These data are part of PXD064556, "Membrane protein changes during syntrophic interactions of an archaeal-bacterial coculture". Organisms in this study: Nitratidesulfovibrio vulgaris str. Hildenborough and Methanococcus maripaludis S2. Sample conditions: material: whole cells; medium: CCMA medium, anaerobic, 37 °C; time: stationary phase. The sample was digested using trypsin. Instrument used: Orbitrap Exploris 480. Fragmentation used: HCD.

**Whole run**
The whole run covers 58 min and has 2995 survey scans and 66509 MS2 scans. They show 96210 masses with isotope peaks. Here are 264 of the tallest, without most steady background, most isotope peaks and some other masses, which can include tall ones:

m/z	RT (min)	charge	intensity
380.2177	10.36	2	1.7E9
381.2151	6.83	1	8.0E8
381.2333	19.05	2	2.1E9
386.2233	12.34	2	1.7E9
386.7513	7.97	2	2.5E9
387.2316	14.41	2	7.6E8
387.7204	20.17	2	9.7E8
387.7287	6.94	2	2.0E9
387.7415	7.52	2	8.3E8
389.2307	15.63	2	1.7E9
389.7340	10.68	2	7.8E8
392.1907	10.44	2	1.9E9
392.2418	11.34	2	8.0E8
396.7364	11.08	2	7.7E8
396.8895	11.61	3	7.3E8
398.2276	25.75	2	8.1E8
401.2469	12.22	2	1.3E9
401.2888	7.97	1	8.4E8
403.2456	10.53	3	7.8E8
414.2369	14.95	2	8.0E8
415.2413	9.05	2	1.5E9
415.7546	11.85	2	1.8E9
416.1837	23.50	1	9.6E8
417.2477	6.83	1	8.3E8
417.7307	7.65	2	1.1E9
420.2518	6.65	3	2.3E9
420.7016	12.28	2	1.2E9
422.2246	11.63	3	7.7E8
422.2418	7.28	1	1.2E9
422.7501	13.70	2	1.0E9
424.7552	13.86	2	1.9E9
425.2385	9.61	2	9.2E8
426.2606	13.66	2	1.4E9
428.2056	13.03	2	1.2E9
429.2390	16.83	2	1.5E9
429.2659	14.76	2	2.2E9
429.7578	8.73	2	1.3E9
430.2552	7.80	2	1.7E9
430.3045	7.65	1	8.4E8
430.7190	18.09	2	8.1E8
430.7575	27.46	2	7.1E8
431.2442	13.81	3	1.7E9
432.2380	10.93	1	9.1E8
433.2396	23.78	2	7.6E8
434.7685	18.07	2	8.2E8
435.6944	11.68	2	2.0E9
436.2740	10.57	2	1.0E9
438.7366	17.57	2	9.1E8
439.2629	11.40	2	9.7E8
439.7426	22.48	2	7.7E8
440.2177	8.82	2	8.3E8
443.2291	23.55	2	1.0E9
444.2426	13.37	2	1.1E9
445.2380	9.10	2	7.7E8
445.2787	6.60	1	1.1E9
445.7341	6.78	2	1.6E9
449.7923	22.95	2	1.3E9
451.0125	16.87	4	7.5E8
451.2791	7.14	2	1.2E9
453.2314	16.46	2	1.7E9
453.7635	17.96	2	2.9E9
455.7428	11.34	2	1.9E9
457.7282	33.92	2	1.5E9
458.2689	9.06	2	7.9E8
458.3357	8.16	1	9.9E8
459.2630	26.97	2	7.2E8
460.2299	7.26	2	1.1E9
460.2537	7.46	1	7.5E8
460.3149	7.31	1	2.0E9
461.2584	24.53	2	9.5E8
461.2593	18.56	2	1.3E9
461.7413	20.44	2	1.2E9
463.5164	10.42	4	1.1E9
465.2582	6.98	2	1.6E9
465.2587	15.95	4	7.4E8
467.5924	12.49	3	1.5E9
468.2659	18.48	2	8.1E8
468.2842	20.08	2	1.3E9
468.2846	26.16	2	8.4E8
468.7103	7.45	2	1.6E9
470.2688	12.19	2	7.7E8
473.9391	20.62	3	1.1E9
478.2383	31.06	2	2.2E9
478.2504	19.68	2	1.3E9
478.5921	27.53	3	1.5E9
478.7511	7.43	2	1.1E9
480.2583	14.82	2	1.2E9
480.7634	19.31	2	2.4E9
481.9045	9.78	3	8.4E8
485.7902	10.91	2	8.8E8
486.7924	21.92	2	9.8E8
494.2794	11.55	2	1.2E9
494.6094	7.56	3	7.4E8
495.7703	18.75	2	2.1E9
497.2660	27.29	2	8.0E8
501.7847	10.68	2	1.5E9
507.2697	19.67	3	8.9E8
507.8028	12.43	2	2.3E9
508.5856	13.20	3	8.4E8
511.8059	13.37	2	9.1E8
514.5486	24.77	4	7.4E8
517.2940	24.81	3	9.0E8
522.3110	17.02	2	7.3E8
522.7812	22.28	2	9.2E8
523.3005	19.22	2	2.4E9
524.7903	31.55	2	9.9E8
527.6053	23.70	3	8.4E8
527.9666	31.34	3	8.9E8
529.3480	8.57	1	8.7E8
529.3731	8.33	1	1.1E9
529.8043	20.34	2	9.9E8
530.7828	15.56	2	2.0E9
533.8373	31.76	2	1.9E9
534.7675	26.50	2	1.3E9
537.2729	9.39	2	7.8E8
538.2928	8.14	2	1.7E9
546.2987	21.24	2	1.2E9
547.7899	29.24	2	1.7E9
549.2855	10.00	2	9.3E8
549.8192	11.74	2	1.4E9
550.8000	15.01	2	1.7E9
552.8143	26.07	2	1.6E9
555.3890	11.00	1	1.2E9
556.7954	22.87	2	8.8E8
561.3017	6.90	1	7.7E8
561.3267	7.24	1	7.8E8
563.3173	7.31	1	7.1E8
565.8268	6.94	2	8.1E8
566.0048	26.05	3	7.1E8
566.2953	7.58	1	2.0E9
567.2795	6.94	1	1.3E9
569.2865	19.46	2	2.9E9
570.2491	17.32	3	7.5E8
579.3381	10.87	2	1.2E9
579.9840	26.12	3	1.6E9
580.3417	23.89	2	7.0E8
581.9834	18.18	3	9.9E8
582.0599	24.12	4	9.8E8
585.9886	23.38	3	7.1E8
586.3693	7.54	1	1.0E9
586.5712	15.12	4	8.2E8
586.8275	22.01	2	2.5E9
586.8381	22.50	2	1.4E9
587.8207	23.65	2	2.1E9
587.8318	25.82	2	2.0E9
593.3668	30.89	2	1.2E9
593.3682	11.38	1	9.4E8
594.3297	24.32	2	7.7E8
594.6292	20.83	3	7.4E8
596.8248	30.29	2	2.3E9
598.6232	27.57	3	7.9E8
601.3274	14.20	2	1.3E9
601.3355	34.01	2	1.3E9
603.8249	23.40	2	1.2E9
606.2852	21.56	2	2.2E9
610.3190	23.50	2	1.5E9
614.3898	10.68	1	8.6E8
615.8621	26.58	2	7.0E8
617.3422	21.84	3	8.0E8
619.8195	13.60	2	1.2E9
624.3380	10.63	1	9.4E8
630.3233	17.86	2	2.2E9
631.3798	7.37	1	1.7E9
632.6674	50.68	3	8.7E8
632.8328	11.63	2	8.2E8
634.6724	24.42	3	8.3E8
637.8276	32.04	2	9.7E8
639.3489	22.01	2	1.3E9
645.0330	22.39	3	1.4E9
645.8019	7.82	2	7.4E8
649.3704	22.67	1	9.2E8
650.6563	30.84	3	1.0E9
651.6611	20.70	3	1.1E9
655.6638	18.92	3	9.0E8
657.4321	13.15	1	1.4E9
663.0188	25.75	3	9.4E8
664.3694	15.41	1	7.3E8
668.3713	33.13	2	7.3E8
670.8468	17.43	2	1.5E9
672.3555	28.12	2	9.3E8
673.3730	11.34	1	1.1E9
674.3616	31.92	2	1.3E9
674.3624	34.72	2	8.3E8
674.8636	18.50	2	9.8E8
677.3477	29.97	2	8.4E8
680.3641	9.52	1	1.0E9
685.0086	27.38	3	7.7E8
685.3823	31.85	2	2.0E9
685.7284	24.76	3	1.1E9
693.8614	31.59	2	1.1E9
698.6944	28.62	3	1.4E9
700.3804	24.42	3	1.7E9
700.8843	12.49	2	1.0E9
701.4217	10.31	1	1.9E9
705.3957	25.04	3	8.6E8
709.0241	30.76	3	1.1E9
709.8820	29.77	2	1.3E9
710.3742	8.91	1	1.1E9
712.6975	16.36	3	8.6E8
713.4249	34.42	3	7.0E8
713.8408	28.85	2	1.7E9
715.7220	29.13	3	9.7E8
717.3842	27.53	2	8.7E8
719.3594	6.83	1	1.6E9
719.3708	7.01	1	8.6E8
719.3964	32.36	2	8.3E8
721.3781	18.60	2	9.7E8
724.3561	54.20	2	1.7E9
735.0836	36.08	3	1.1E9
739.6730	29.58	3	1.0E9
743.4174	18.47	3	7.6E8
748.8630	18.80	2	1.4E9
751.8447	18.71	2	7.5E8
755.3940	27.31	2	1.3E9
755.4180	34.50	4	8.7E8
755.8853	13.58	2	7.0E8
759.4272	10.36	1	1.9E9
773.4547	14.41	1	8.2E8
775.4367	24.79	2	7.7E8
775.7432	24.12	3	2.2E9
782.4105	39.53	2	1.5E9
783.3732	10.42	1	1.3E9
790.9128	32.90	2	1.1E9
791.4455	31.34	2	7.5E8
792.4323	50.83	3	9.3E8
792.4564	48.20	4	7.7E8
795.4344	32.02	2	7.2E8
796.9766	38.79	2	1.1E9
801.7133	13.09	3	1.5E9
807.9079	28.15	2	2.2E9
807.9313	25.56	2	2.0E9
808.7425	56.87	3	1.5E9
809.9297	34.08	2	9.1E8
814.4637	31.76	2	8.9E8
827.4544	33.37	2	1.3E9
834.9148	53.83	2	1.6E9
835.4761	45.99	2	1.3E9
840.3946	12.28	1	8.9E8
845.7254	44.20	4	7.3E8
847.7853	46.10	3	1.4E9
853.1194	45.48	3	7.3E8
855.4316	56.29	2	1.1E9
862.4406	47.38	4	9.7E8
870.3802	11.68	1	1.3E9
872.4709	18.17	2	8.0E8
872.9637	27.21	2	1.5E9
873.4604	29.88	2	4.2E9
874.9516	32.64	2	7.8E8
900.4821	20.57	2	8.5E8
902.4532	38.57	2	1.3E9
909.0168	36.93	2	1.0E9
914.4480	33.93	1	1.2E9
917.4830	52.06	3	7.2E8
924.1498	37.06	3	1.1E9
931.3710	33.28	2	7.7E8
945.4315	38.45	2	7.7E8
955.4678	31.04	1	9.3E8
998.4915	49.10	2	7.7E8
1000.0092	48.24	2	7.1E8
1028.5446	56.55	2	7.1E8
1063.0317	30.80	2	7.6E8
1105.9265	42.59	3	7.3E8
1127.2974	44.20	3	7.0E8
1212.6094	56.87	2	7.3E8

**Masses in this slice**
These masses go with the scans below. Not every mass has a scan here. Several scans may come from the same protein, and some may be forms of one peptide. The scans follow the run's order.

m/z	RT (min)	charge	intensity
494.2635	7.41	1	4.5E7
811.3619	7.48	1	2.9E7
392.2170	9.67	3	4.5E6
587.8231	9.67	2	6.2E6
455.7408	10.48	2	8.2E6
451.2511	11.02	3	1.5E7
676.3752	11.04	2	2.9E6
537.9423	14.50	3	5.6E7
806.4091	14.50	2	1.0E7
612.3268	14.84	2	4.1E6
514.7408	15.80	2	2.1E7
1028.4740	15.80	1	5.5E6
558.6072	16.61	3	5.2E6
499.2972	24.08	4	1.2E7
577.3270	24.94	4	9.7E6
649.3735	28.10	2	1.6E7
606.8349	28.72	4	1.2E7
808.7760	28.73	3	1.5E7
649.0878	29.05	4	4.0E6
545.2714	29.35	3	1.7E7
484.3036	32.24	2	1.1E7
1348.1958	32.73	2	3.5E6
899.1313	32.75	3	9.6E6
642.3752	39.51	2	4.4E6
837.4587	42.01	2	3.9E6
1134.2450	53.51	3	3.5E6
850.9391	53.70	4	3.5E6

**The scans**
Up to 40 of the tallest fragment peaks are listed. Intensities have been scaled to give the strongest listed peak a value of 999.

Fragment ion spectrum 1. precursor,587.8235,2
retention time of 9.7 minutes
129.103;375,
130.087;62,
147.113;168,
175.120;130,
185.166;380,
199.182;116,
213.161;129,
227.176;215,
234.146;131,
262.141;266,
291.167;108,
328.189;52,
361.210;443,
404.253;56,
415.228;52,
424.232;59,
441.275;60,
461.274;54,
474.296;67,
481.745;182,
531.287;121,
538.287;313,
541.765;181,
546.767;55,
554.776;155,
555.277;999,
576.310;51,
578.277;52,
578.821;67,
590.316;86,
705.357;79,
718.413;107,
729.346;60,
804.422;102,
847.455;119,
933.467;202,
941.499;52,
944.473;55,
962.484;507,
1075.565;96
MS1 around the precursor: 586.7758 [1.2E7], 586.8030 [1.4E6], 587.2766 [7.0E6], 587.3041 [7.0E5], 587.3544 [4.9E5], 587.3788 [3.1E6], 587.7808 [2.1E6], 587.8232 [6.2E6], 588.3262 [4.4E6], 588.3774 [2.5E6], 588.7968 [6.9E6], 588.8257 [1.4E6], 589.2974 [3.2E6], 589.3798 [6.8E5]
Sequence: VLDEKENISK [0.99]
From: Glutamine--fructose-6-phosphate aminotransferase [isomerizing] (glmS, Q6LWM9, Methanococcus maripaludis)
Labelled peaks:
  129.103 y1-H2O
  130.087 y1-NH3
  147.113 y1
  185.166 a2
  213.161 b2
  234.146 y2
  328.189 b3
  415.228 y7-H2O^2+
  424.232 y7^2+
  461.274 y4
  481.745 y8^2+
  538.287 y9^2+
  578.821 parent-H2O^2+
  590.316 y5
  718.413 y6
  847.455 y7
  941.499 b8
  944.473 y8-H2O
  962.484 y8
  1075.565 y9

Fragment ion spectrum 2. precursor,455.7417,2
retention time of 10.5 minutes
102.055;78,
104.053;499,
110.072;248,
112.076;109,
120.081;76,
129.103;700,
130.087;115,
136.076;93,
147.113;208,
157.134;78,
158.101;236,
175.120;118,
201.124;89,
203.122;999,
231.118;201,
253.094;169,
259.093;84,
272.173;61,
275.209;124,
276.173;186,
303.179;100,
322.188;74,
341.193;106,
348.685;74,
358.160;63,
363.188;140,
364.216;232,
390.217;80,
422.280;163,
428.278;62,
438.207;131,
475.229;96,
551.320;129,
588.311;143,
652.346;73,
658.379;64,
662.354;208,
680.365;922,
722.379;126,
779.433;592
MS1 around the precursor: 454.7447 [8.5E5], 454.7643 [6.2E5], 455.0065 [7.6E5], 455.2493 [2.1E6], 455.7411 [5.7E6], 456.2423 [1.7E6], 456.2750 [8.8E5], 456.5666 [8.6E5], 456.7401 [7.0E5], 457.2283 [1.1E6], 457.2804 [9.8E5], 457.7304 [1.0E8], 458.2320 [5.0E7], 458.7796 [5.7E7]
Sequence: MVEEFKK [0.99]
From: 2-hydroxyglutaryl-CoA dehydratase (Component A) related protein (MMP0349, Q6M0C2, Methanococcus maripaludis)
Labelled peaks:
  102.055 imm. E
  104.053 imm. M
  120.081 imm. F
  129.103 y1-H2O
  130.087 y1-NH3
  147.113 y1
  203.122 a2
  231.118 b2
  259.093 internal EE
  275.209 y2
  276.173 internal FK
  358.160 internal VEE
  390.217 y6^2+
  422.280 y3
  551.320 y4
  662.354 y5-H2O
  680.365 y5
  779.433 y6

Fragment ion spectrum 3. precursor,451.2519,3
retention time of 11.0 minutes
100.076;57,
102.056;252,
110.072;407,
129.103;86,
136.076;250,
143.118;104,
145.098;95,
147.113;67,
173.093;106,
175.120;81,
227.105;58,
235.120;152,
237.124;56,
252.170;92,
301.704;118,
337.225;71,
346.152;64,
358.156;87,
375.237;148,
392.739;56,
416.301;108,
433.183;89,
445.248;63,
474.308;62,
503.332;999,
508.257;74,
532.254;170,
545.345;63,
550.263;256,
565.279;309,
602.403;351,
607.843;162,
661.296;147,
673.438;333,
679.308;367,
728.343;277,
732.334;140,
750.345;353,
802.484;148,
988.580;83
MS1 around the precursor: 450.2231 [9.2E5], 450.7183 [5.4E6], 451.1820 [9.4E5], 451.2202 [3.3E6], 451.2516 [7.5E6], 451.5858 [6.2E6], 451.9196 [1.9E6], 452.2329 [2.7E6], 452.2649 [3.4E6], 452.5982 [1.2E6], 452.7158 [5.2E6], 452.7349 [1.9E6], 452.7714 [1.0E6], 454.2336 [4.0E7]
Sequence: HPESVEAVSLRK [0.99]
From: Type IV pilus assembly PilZ (DVU_2684, Q728C0, Nitratidesulfovibrio vulgaris)
Labelled peaks:
  102.056 imm. E
  110.072 imm. H
  129.103 y1-H2O
  147.113 y1
  227.105 internal PE
  235.120 b2
  252.170 y4^2+
  301.704 y5^2+
  337.225 y6^2+
  346.152 b3-H2O
  392.739 y7-H2O^2+
  416.301 y3
  433.183 b4-H2O
  445.248 parent-H2O^3+
  503.332 y4
  532.254 b5-H2O
  550.263 b5
  602.403 y5
  607.843 y11^2+
  661.296 b6-H2O
  673.438 y6
  679.308 b6
  732.334 b7-H2O
  750.345 b7
  802.484 y7
  988.580 y9

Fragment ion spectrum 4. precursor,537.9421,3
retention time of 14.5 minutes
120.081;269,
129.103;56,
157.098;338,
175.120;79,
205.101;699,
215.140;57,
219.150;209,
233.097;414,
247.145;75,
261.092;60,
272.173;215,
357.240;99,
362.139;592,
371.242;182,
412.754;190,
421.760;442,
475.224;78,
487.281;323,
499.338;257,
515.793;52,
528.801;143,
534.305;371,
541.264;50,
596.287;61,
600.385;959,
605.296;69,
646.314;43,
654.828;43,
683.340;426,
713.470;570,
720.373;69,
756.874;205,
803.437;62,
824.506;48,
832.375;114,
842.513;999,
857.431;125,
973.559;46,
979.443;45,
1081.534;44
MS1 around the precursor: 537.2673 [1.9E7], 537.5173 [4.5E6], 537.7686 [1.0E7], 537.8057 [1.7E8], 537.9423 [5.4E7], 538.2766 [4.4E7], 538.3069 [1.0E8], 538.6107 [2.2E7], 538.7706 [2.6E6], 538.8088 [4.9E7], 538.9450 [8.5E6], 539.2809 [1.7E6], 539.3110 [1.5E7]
Sequence: VFGVQSHHADPVYR [0.99]
From: Threonine synthase (thrC, Q726E3, Nitratidesulfovibrio vulgaris)
Labelled peaks:
  120.081 imm. F
  175.120 y1
  219.150 a2
  247.145 b2
  534.305 y4
  541.264 y9^2+
  596.287 y10-H2O^2+
  605.296 y10^2+
  646.314 y11-NH3^2+
  654.828 y11^2+
  683.340 y12^2+
  720.373 y6
  756.874 y13^2+
  857.431 y7
Probable co-eluting peptide: TMEITKVPR, charge 2, m/z 537.81; its peaks: b2 233.097, y2 272.173, b3 362.139, y3 371.242, b4 475.224, y4 499.338, y5 600.385, y6 713.470, b7 803.437, y7 842.513, y8 973.559

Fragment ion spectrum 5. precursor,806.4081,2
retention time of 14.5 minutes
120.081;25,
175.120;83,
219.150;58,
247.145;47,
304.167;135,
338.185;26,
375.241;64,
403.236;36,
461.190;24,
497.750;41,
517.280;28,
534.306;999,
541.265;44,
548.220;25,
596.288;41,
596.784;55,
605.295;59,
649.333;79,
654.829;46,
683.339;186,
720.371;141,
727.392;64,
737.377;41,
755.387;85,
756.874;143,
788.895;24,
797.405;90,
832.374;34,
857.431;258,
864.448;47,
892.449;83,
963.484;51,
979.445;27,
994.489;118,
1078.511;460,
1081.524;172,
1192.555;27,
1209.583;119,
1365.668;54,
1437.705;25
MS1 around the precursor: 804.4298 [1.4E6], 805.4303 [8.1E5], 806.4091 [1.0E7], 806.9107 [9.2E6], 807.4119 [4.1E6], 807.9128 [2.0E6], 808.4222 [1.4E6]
Same neutral mass as scan 4, at another charge and at about the same time. Shared peaks include scan 4's y4, y6, y7, y9^2+, y10^2+, y11^2+, y12^2+ and y13^2+.
Sequence: VFGVQSHHADPVYR [0.99]
From: Threonine synthase (thrC, Q726E3, Nitratidesulfovibrio vulgaris)
Labelled peaks:
  120.081 imm. F
  175.120 y1
  219.150 a2
  247.145 b2
  304.167 b3
  338.185 y2
  375.241 a4
  403.236 b4
  461.190 internal HHAD
  497.750 y8^2+
  517.280 y4-NH3
  534.306 y4
  541.265 y9^2+
  596.288 y10-H2O^2+
  596.784 y10-NH3^2+
  605.295 y10^2+
  649.333 y5
  654.829 y11^2+
  683.339 y12^2+
  720.371 y6
  727.392 a7
  737.377 b7-H2O
  755.387 b7
  756.874 y13^2+
  797.405 parent-H2O^2+
  857.431 y7
  864.448 a8
  892.449 b8
  963.484 b9
  994.489 y8
  1078.511 b10
  1081.524 y9
  1192.555 y10-NH3
  1209.583 y10
  1365.668 y12
  1437.705 b13

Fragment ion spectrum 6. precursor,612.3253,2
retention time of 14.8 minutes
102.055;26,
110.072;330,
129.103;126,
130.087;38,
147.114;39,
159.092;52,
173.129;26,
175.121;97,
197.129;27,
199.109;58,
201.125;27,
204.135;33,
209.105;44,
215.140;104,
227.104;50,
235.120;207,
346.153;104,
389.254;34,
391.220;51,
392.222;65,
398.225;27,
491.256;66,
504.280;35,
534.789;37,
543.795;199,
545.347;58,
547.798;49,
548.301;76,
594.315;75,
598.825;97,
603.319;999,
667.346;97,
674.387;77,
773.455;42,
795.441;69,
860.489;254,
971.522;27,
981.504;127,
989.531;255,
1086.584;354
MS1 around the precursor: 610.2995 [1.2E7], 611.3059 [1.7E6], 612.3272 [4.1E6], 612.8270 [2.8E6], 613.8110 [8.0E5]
Relative to scan 3, the neutral mass is about 128.10 Da lighter. Recurring here: scan 3's b2. Moved by the same mass, divided by the ion's charge: that scan's y6 to 545.347 (y5 here), y7 to 674.387 (y6 here), y9 to 860.489 (y8 here), y11^2+ to 543.795 (y10^2+ here).
Sequence: HPESVEAVSLR [0.99]
From: Type IV pilus assembly PilZ (DVU_2684, Q728C0, Nitratidesulfovibrio vulgaris)
Labelled peaks:
  102.055 imm. E
  110.072 imm. H
  173.129 internal SL-CO
  175.121 y1
  199.109 internal PE-CO
  201.125 internal SL
  227.104 internal PE
  235.120 b2
  346.153 b3-H2O
  534.789 y10-H2O^2+
  543.795 y10^2+
  545.347 y5
  603.319 parent-H2O^2+
  674.387 y6
  773.455 y7
  860.489 y8
  971.522 y9-H2O
  989.531 y9
  1086.584 y10

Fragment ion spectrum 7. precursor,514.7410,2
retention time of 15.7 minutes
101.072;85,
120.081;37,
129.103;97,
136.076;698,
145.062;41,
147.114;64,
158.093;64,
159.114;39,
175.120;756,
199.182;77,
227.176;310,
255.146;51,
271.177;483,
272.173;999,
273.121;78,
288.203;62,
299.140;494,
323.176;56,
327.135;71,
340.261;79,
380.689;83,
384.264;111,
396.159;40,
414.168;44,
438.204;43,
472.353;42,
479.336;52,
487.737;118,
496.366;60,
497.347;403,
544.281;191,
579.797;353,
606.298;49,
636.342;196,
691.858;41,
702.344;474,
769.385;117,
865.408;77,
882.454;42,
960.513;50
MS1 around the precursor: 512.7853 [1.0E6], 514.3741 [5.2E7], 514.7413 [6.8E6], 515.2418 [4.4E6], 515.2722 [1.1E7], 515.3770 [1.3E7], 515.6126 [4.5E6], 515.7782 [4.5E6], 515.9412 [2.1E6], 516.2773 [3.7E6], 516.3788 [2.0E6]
Sequence: YYSVEDPR [0.99]
From: Threonine synthase (thrC, Q726E3, Nitratidesulfovibrio vulgaris)
Labelled peaks:
  136.076 imm. Y
  158.093 y1-NH3
  175.120 y1
  255.146 y2-NH3
  272.173 y2
  299.140 a2
  327.135 b2
  396.159 b3-H2O
  414.168 b3
  702.344 y6
  865.408 y7

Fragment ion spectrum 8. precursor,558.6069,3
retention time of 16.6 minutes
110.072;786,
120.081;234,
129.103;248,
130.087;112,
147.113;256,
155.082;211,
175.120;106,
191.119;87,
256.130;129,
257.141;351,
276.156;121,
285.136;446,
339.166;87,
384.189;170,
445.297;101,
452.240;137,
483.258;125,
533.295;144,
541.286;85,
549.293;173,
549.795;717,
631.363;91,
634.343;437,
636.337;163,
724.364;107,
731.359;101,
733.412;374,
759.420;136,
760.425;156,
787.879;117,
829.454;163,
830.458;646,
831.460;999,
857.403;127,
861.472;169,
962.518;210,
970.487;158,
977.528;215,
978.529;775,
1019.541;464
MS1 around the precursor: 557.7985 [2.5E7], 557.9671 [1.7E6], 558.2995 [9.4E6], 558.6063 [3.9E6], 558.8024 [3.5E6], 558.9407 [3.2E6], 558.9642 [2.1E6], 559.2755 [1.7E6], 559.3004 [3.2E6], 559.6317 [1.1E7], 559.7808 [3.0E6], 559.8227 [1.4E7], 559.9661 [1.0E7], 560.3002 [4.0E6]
Sequence: FAYKNDGQNPSASFK [0.60]
From: Threonine synthase (thrC, Q726E3, Nitratidesulfovibrio vulgaris), if the peptide is right
Labelled peaks:
  120.081 imm. F
  129.103 y1-H2O
  130.087 y1-NH3
  147.113 y1
  191.119 a2
  636.337 y6

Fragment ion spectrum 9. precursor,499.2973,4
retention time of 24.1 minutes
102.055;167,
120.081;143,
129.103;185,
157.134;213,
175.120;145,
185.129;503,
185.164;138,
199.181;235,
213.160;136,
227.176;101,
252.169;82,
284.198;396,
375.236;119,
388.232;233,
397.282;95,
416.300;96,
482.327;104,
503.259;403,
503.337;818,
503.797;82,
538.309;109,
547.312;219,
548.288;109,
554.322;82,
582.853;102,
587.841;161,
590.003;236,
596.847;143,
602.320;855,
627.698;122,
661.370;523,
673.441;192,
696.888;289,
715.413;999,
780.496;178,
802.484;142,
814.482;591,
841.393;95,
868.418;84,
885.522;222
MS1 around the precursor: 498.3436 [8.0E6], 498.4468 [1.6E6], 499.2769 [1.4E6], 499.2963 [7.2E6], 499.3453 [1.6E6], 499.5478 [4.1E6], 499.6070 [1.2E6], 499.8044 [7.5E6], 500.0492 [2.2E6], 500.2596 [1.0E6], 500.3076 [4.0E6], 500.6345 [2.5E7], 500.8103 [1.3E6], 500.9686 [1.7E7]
Relative to scan 3, the neutral mass is about 642.43 Da heavier. The peaks in common include scan 3's y3, y4, y4^2+, y6 and y7.
Sequence: LLFLRHPESVEAVSLRK [0.99]
From: Type IV pilus assembly PilZ (DVU_2684, Q728C0, Nitratidesulfovibrio vulgaris)
Labelled peaks:
  102.055 imm. E
  120.081 imm. F
  129.103 y1-H2O
  199.181 a2
  227.176 b2
  252.169 y4^2+
  416.300 y3
  503.337 y4
  503.797 b8^2+
  538.309 b9-H2O^2+
  547.312 b9^2+
  554.322 internal FLRH
  587.841 b10-H2O^2+
  590.003 y15^3+
  596.847 b10^2+
  627.698 y16^3+
  661.370 b11^2+
  673.441 y6
  696.888 b12^2+
  780.496 b6
  802.484 y7
Probable co-eluting peptide: LAVLVDGGVR, charge 2, m/z 499.81; its peaks: y1 175.120, b2 185.129, b3 284.198, y4 388.232, b4 397.282, y5 503.259, y7 715.413, y8 814.482, y9 885.522

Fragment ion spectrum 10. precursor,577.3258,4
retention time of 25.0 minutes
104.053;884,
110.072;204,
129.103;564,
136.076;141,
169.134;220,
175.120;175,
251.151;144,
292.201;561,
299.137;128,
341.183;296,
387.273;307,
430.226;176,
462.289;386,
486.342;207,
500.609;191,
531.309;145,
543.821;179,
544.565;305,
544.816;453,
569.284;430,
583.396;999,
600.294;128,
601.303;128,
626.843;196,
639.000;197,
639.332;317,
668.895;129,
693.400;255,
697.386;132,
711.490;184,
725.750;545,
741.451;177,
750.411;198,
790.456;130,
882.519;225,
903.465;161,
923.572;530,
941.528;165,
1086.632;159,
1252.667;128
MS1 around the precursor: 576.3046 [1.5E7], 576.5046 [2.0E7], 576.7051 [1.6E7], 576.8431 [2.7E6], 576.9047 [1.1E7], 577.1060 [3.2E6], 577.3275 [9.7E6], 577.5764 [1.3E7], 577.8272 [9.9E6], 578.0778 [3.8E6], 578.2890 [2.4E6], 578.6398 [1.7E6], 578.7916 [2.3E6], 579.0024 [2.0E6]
Sequence: MPSNLALKDHLYPDKPVVLR [0.99]
From: Type IV pilus assembly PilZ (DVU_2684, Q728C0, Nitratidesulfovibrio vulgaris)
Labelled peaks:
  104.053 imm. M
  110.072 imm. H
  136.076 imm. Y
  175.120 y1
  251.151 internal HL
  292.201 y5^2+
  299.137 internal PSN
  341.183 internal PDK
  387.273 y3
  462.289 y8^2+
  486.342 y4
  543.821 y9^2+
  544.565 y19^4+
  544.816 y19^4+ M+1
  583.396 y5
  668.895 y11^2+
  693.400 y18^3+
  711.490 y6
  725.750 y19^3+
  790.456 y13^2+
  882.519 y15^2+
  923.572 y8
  1086.632 y9

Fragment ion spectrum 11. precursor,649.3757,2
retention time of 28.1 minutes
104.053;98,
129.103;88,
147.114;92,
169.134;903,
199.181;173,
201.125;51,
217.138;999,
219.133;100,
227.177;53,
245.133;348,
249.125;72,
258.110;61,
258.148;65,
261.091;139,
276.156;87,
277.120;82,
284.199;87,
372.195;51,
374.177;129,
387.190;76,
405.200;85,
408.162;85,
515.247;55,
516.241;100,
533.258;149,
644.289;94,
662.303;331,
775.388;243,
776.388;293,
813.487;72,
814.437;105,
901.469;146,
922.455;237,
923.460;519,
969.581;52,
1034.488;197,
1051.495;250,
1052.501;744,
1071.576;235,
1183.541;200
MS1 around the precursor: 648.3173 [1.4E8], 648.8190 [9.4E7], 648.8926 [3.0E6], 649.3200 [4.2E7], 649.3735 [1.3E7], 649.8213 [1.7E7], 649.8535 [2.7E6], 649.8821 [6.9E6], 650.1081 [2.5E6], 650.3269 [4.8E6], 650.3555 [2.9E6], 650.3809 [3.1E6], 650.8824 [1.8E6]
Sequence: IIGISPVEDNLK [0.90]
From: Glutamine--fructose-6-phosphate aminotransferase [isomerizing] (glmS, Q6LWM9, Methanococcus maripaludis)
Labelled peaks:
  129.103 y1-H2O
  147.114 y1
  199.181 a2
  227.177 b2
  284.199 b3
  814.437 y7
  901.469 y8
  1071.576 y10
Probable co-eluting peptide: LMEFIEQEEK, charge 2, m/z 648.32; its peaks: b2 245.133, y2 276.156, b3 374.177, y3 405.200, y4 533.258, y5 662.303, y6 775.388, y7 922.455, y8 1051.495

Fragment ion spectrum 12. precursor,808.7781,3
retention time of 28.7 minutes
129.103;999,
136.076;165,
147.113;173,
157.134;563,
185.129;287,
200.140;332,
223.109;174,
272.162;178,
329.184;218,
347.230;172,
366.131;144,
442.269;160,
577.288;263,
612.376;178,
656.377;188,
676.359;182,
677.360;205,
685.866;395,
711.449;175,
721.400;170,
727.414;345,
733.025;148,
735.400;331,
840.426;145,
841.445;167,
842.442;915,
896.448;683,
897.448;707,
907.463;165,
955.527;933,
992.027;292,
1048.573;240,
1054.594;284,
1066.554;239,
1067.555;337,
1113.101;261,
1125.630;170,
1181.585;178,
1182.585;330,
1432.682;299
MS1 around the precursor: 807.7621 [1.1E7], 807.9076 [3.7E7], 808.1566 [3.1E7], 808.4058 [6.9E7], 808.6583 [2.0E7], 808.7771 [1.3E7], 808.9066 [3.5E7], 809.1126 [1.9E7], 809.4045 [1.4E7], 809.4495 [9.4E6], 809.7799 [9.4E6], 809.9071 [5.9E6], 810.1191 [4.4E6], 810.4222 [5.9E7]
Sequence: AKELGLVDKDETAVLDATAHSLK [0.99]
From: Threonine synthase (thrC, Q726E3, Nitratidesulfovibrio vulgaris)
Labelled peaks:
  129.103 y1-H2O
  147.113 y1
  200.140 b2
  272.162 internal TAV
  329.184 b3
  347.230 y3
  442.269 b4
  612.376 b6
  656.377 y6
  685.866 b13^2+
  711.449 b7
  727.414 y7
  735.400 b14^2+
  842.442 y8
  955.527 y9
  992.027 y19^2+
  1048.573 y20^2+
  1054.594 y10
  1113.101 y21^2+
  1125.630 y11

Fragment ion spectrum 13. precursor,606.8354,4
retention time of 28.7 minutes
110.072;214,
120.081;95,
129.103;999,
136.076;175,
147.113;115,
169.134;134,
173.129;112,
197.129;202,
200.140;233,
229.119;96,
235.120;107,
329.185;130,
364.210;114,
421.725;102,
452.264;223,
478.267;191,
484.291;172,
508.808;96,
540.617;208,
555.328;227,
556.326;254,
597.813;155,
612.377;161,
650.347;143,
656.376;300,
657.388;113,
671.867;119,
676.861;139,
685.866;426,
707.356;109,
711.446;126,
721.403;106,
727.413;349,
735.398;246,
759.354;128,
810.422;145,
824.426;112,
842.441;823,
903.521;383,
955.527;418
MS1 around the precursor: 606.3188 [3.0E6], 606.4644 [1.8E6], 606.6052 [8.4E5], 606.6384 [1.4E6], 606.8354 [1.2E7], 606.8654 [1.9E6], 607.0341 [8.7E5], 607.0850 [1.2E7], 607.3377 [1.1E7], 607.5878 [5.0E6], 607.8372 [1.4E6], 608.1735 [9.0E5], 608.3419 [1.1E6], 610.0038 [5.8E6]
The same neutral mass as scan 12, in a different charge state and at about the same time. Recurring here: that scan's b7, b13^2+, b14^2+, y1, y6, y7, y8 and y9.
Sequence: AKELGLVDKDETAVLDATAHSLK [0.99]
From: Threonine synthase (thrC, Q726E3, Nitratidesulfovibrio vulgaris)
Labelled peaks:
  110.072 imm. H
  129.103 y1-H2O
  147.113 y1
  200.140 b2
  229.119 internal LD
  329.185 b3
  364.210 y7^2+
  421.725 y8^2+
  478.267 y9^2+
  484.291 y4
  555.328 y5
  612.377 b6
  650.347 b12^2+
  656.376 y6
  676.861 b13-H2O^2+
  685.866 b13^2+
  711.446 b7
  727.413 y7
  735.398 b14^2+
  824.426 y8-H2O
  842.441 y8
  955.527 y9

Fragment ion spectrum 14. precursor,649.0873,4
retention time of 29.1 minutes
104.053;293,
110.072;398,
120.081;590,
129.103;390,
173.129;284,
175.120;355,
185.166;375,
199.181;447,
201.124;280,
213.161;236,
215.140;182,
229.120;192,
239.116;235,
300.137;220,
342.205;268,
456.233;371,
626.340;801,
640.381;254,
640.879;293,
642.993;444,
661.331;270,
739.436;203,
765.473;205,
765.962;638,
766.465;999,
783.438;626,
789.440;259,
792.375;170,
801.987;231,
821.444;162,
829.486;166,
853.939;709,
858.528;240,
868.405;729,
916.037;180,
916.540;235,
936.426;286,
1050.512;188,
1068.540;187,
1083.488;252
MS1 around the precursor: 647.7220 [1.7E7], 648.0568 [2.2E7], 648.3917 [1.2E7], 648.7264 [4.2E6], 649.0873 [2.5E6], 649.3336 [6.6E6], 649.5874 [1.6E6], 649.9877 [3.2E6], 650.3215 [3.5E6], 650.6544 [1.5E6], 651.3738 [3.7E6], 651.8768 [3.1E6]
Sequence: VLEVSKKENFEDMTGFIGIGHSR [0.60]
From: Glutamine--fructose-6-phosphate aminotransferase [isomerizing] (glmS, Q6LWM9, Methanococcus maripaludis), if the peptide is right
Labelled peaks:
  104.053 imm. M
  110.072 imm. H
  120.081 imm. F
  175.120 y1
  185.166 a2
  213.161 b2
  342.205 b3
  456.233 y4
  626.340 y6

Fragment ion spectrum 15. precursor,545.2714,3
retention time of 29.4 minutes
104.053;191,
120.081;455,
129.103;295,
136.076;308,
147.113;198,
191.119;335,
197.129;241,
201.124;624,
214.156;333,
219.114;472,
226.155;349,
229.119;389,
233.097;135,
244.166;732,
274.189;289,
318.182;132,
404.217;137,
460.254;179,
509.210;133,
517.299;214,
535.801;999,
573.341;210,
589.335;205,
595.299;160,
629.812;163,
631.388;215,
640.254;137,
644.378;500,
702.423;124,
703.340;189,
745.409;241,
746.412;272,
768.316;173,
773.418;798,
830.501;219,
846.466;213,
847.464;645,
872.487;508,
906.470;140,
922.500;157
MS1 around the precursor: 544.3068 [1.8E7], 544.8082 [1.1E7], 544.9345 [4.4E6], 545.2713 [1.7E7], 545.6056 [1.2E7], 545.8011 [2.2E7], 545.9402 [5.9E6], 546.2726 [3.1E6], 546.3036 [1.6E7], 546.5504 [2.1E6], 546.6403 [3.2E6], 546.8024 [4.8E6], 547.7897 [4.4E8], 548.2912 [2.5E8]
Sequence: HEAGNMAGYLLDVSR isolated at M+1 [0.80]
From: Type IV pilus assembly PilZ (DVU_2684, Q728C0, Nitratidesulfovibrio vulgaris), if the peptide is right
Labelled peaks:
  104.053 imm. M
  136.076 imm. Y
  509.210 b5
  589.335 y5
  640.254 b6
  702.423 y6
  768.316 b8
  847.464 y7-H2O
  922.500 y8

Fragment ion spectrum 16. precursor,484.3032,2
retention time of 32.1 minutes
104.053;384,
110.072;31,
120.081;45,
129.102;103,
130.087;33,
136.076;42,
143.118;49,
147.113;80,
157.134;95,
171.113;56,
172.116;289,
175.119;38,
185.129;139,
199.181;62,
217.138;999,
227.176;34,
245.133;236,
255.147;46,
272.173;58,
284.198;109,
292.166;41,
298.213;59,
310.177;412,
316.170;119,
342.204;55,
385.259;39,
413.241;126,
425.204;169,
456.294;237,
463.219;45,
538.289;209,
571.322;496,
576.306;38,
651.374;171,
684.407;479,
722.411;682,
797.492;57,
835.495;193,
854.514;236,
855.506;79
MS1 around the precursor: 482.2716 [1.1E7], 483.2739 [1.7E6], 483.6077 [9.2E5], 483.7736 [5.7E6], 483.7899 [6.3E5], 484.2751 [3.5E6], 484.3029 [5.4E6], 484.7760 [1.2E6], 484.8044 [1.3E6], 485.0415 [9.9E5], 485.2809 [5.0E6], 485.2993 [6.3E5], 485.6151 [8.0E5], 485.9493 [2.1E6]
Sequence: LGIIDALPR [0.99]
From: Threonine synthase (thrC, Q726E3, Nitratidesulfovibrio vulgaris)
Labelled peaks:
  143.118 a2
  171.113 b2
  175.119 y1
  255.147 y2-NH3
  272.173 y2
  284.198 b3
  342.204 internal IID
  385.259 y3
  413.241 internal IIDA
  456.294 y4
  571.322 y5
  684.407 y6
  797.492 y7
  854.514 y8
Probable co-eluting peptide: MLAILDYK, charge 2, m/z 483.77; its peaks: y1 147.113, b2 245.133, y2 310.177, b3 316.170, y3 425.204, y4 538.289, y5 651.374, y6 722.411, y7 835.495

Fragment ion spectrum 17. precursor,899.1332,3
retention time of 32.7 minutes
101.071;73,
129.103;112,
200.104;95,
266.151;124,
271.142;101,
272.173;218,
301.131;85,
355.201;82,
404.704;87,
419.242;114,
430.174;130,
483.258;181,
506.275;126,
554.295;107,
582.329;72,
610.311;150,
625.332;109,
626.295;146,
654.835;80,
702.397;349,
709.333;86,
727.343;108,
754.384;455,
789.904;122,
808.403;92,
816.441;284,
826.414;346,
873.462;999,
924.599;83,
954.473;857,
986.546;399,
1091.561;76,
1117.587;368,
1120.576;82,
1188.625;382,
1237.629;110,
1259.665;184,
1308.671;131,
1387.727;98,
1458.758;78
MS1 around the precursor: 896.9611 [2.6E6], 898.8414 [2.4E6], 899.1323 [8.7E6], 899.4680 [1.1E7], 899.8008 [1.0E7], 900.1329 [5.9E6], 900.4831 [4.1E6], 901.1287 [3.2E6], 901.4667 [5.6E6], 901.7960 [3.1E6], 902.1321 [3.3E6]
Sequence: HYEPVTVQPSVAQAAMIGNPVSFPR [0.99]
From: Threonine synthase (thrC, Q726E3, Nitratidesulfovibrio vulgaris)
Labelled peaks:
  101.071 imm. Q
  200.104 internal AQ
  271.142 internal AQA
  272.173 y2
  301.131 b2
  355.201 internal PSVA
  404.704 b7-H2O^2+
  419.242 y3
  430.174 b3
  483.258 internal PSVAQ
  506.275 y4
  554.295 internal PSVAQA
  610.311 b11-H2O^2+
  626.295 b5
  654.835 b12^2+
  702.397 y6
  709.333 b6-H2O
  727.343 b6
  754.384 b14^2+
  789.904 b15^2+
  808.403 b7-H2O
  816.441 y7
  826.414 b7
  873.462 y8
  954.473 b8
  986.546 y9
  1117.587 y10
  1188.625 y11
  1237.629 b11
  1259.665 y12
  1308.671 b12
  1387.727 y13
  1458.758 y14

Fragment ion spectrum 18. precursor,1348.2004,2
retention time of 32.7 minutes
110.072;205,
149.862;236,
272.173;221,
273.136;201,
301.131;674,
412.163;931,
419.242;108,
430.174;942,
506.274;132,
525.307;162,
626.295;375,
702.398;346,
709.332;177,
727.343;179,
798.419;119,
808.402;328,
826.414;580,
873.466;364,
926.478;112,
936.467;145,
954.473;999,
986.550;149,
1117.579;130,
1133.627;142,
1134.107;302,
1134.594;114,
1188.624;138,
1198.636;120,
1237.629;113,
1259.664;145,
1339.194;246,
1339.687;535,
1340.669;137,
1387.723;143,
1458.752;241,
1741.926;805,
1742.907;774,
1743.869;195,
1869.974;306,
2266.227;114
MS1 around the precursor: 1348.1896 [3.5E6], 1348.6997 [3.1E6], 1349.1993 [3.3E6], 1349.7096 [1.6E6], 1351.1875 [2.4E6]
The same neutral mass as scan 17, in a different charge state and at about the same time. The peaks in common include that scan's y6, y8, y9, y10, y11, y12, y13 and y14.
Sequence: HYEPVTVQPSVAQAAMIGNPVSFPR [0.99]
From: Threonine synthase (thrC, Q726E3, Nitratidesulfovibrio vulgaris)
Labelled peaks:
  110.072 imm. H
  272.173 y2
  273.136 a2
  301.131 b2
  412.163 b3-H2O
  419.242 y3
  430.174 b3
  506.274 y4
  525.307 internal PVTVQ
  626.295 b5
  702.398 y6
  709.332 b6-H2O
  727.343 b6
  798.419 a7
  808.402 b7-H2O
  826.414 b7
  873.466 y8
  926.478 y18-H2O^2+
  936.467 b8-H2O
  954.473 b8
  986.550 y9
  1117.579 y10
  1188.624 y11
  1237.629 b11
  1259.664 y12
  1339.194 parent-H2O^2+
  1339.687 parent-NH3^2+
  1387.723 y13
  1458.752 y14
  1741.926 y17
  1869.974 y18
  2266.227 y22

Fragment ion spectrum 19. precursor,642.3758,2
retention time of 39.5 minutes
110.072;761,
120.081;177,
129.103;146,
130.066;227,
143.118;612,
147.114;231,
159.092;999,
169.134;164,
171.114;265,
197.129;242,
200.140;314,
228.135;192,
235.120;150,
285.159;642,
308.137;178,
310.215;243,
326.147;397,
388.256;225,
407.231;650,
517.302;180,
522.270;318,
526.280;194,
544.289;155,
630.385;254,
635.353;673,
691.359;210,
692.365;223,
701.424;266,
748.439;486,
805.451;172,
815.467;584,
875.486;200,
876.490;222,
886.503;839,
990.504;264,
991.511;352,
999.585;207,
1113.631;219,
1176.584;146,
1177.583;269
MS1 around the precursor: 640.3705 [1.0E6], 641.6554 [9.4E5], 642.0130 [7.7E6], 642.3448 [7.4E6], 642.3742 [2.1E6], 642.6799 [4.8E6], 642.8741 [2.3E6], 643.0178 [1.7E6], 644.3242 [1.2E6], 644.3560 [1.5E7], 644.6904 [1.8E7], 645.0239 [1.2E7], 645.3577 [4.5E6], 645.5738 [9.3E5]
Sequence: GINLANALEGALK [0.99]
From: Glutamine--fructose-6-phosphate aminotransferase [isomerizing] (glmS, Q6LWM9, Methanococcus maripaludis)
Labelled peaks:
  129.103 y1-H2O
  143.118 a2
  147.114 y1
  171.114 b2
  285.159 b3
  388.256 y4
  517.302 y5
  630.385 y6
  701.424 y7
  815.467 y8
  886.503 y9
  999.585 y10
  1113.631 y11
Probable co-eluting peptide: STHPVLIWDALFHPYK, charge 3, m/z 642.01; its peaks: b3 326.147, y3 407.231, b5 522.270, y4 544.289, b6 635.353, y5 691.359, b7 748.439, y7 875.486, y8 990.504, y9 1176.584

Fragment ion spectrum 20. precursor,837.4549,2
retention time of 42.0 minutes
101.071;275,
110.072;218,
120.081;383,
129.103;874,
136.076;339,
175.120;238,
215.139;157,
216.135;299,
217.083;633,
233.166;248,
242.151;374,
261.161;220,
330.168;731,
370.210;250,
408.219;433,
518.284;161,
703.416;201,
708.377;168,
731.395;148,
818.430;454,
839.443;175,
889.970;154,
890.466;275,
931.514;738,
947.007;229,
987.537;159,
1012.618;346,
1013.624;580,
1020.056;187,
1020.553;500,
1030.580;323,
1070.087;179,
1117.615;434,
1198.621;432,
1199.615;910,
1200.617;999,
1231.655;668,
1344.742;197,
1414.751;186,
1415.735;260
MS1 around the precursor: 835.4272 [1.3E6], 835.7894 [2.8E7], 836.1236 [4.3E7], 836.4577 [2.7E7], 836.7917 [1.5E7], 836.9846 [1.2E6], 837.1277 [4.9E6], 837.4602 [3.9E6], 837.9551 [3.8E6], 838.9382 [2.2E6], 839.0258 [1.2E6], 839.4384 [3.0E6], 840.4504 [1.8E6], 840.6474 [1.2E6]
Sequence: SELLNSVLSNVEEIK [0.99]
From: Glutamine--fructose-6-phosphate aminotransferase [isomerizing] (glmS, Q6LWM9, Methanococcus maripaludis)
Labelled peaks:
  129.103 y1-H2O
  217.083 b2
  330.168 b3
  518.284 y4
  731.395 y6
  818.430 y7
  931.514 y8
  1030.580 y9
  1117.615 y10
  1231.655 y11
  1344.742 y12

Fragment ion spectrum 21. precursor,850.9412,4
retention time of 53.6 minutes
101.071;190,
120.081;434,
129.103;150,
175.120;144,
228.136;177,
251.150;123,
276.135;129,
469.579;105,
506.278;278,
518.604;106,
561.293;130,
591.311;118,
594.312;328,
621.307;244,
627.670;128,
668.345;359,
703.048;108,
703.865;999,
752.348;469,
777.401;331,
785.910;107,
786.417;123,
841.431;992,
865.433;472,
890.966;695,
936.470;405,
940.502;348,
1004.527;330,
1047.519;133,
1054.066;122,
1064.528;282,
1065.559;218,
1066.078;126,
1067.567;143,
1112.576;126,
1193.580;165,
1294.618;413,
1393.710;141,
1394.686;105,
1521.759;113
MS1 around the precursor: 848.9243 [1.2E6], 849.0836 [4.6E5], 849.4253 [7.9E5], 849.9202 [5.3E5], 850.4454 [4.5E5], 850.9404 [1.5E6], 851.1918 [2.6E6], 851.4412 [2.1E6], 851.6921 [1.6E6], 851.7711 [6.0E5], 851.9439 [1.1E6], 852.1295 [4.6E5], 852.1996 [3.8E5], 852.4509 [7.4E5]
Sequence: HLAERFEALGGPGAFQVVQVTEQAIMDSMIR [0.99]
From: Threonine synthase (thrC, Q726E3, Nitratidesulfovibrio vulgaris)
Labelled peaks:
  101.071 imm. Q
  120.081 imm. F
  175.120 y1
  228.136 internal QV
  251.150 b2
  276.135 internal FQ
  469.579 b14^3+
  506.278 y4
  518.604 b15^3+
  561.293 b16^3+
  591.311 b11^2+
  594.312 b17^3+
  621.307 y5
  668.345 b13^2+
  703.048 b20^3+
  703.865 b14^2+
  752.348 y6
  777.401 b15^2+
  841.431 b16^2+
  865.433 y7
  890.966 b17^2+
  936.470 y8
  940.502 b18^2+
  1004.527 b19^2+
  1054.066 b20^2+
  1064.528 y9
  1067.567 b9
  1193.580 y10
  1294.618 y11
  1521.759 y13

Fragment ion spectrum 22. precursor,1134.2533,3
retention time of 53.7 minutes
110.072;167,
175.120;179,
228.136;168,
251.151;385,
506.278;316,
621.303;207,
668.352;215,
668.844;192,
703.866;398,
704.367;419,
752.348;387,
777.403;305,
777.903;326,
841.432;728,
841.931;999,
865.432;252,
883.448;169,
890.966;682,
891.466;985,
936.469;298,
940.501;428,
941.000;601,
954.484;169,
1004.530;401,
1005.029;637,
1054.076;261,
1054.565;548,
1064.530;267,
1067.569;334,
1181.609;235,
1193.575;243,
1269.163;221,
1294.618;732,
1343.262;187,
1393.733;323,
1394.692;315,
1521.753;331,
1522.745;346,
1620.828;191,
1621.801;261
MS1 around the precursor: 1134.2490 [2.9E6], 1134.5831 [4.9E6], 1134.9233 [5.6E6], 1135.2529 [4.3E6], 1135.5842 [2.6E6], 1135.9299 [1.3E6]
The same neutral mass as scan 21, at another charge and at about the same time. Shared peaks include that scan's y5, y6, y7, y8, y9, y10, y11 and y13.
Sequence: HLAERFEALGGPGAFQVVQVTEQAIMDSMIR [0.99]
From: Threonine synthase (thrC, Q726E3, Nitratidesulfovibrio vulgaris)
Labelled peaks:
  110.072 imm. H
  175.120 y1
  228.136 internal QV
  251.151 b2
  506.278 y4
  621.303 y5
  668.352 b13^2+
  703.866 b14^2+
  704.367 b14^2+ M+1
  752.348 y6
  777.403 b15^2+
  777.903 b15^2+ M+1
  841.432 b16^2+
  841.931 b16^2+ M+1
  865.432 y7
  883.448 b7
  890.966 b17^2+
  891.466 b17^2+ M+1
  936.469 y8
  940.501 b18^2+
  941.000 b18^2+ M+1
  954.484 b8
  1004.530 b19^2+
  1005.029 b19^2+ M+1
  1064.530 y9
  1067.569 b9
  1181.609 b11
  1193.575 y10
  1294.618 y11
  1521.753 y13
  1522.745 y13 M+1
  1620.828 y14

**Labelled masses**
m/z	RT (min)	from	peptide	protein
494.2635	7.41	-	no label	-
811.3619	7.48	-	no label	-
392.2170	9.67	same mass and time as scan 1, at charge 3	VLDEKENISK	glmS
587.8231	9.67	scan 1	VLDEKENISK	glmS
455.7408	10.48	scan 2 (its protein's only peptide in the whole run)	MVEEFKK	2-hydroxyglutaryl-CoA dehydratase (Component A) related protein (Q6M0C2) (rests on one peptide)
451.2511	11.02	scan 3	HPESVEAVSLRK	Type IV pilus assembly PilZ (Q728C0)
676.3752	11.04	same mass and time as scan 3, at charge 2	HPESVEAVSLRK	Type IV pilus assembly PilZ (Q728C0)
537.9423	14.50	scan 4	VFGVQSHHADPVYR	thrC
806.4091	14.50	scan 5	VFGVQSHHADPVYR	thrC
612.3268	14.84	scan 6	HPESVEAVSLR	Type IV pilus assembly PilZ (Q728C0)
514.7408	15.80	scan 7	YYSVEDPR	thrC
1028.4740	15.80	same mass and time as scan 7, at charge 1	YYSVEDPR	thrC
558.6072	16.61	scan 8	FAYKNDGQNPSASFK (uncertain)	thrC, if the peptide is right
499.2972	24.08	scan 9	LLFLRHPESVEAVSLRK	Type IV pilus assembly PilZ (Q728C0)
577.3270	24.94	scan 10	MPSNLALKDHLYPDKPVVLR	Type IV pilus assembly PilZ (Q728C0)
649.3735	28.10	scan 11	IIGISPVEDNLK	glmS
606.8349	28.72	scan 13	AKELGLVDKDETAVLDATAHSLK	thrC
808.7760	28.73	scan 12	AKELGLVDKDETAVLDATAHSLK	thrC
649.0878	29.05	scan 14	VLEVSKKENFEDMTGFIGIGHSR (uncertain)	glmS, if the peptide is right
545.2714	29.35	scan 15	HEAGNMAGYLLDVSR isolated at M+1 (uncertain)	Type IV pilus assembly PilZ (Q728C0), if the peptide is right
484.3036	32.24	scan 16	LGIIDALPR	thrC
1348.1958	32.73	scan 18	HYEPVTVQPSVAQAAMIGNPVSFPR	thrC
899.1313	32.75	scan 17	HYEPVTVQPSVAQAAMIGNPVSFPR	thrC
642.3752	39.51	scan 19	GINLANALEGALK	glmS
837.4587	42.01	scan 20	SELLNSVLSNVEEIK	glmS
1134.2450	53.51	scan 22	HLAERFEALGGPGAFQVVQVTEQAIMDSMIR	thrC
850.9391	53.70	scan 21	HLAERFEALGGPGAFQVVQVTEQAIMDSMIR	thrC

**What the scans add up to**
- Scans 1, 11, 19 and 20: 4 peptides of Glutamine--fructose-6-phosphate aminotransferase [isomerizing] (glmS, Q6LWM9, Methanococcus maripaludis). These scans cover residues 442-451, 467-479, 519-533 and 539-550 of its 599 residues. Scan 14 may belong here too.
- Scans 3, 6, 9 and 10: 4 peptides of Type IV pilus assembly PilZ (DVU_2684, Q728C0, Nitratidesulfovibrio vulgaris). These scans cover residues 113-132 and 157-173 of its 290 residues. Scan 15 may belong here too.
- Scans 4, 5, 7, 12, 13, 16, 17, 18, 21 and 22: 6 peptides of Threonine synthase (thrC, Q726E3, Nitratidesulfovibrio vulgaris). These scans cover residues 274-304, 307-331, 334-364 and 386-408 of its 470 residues. Scan 8 may belong here too.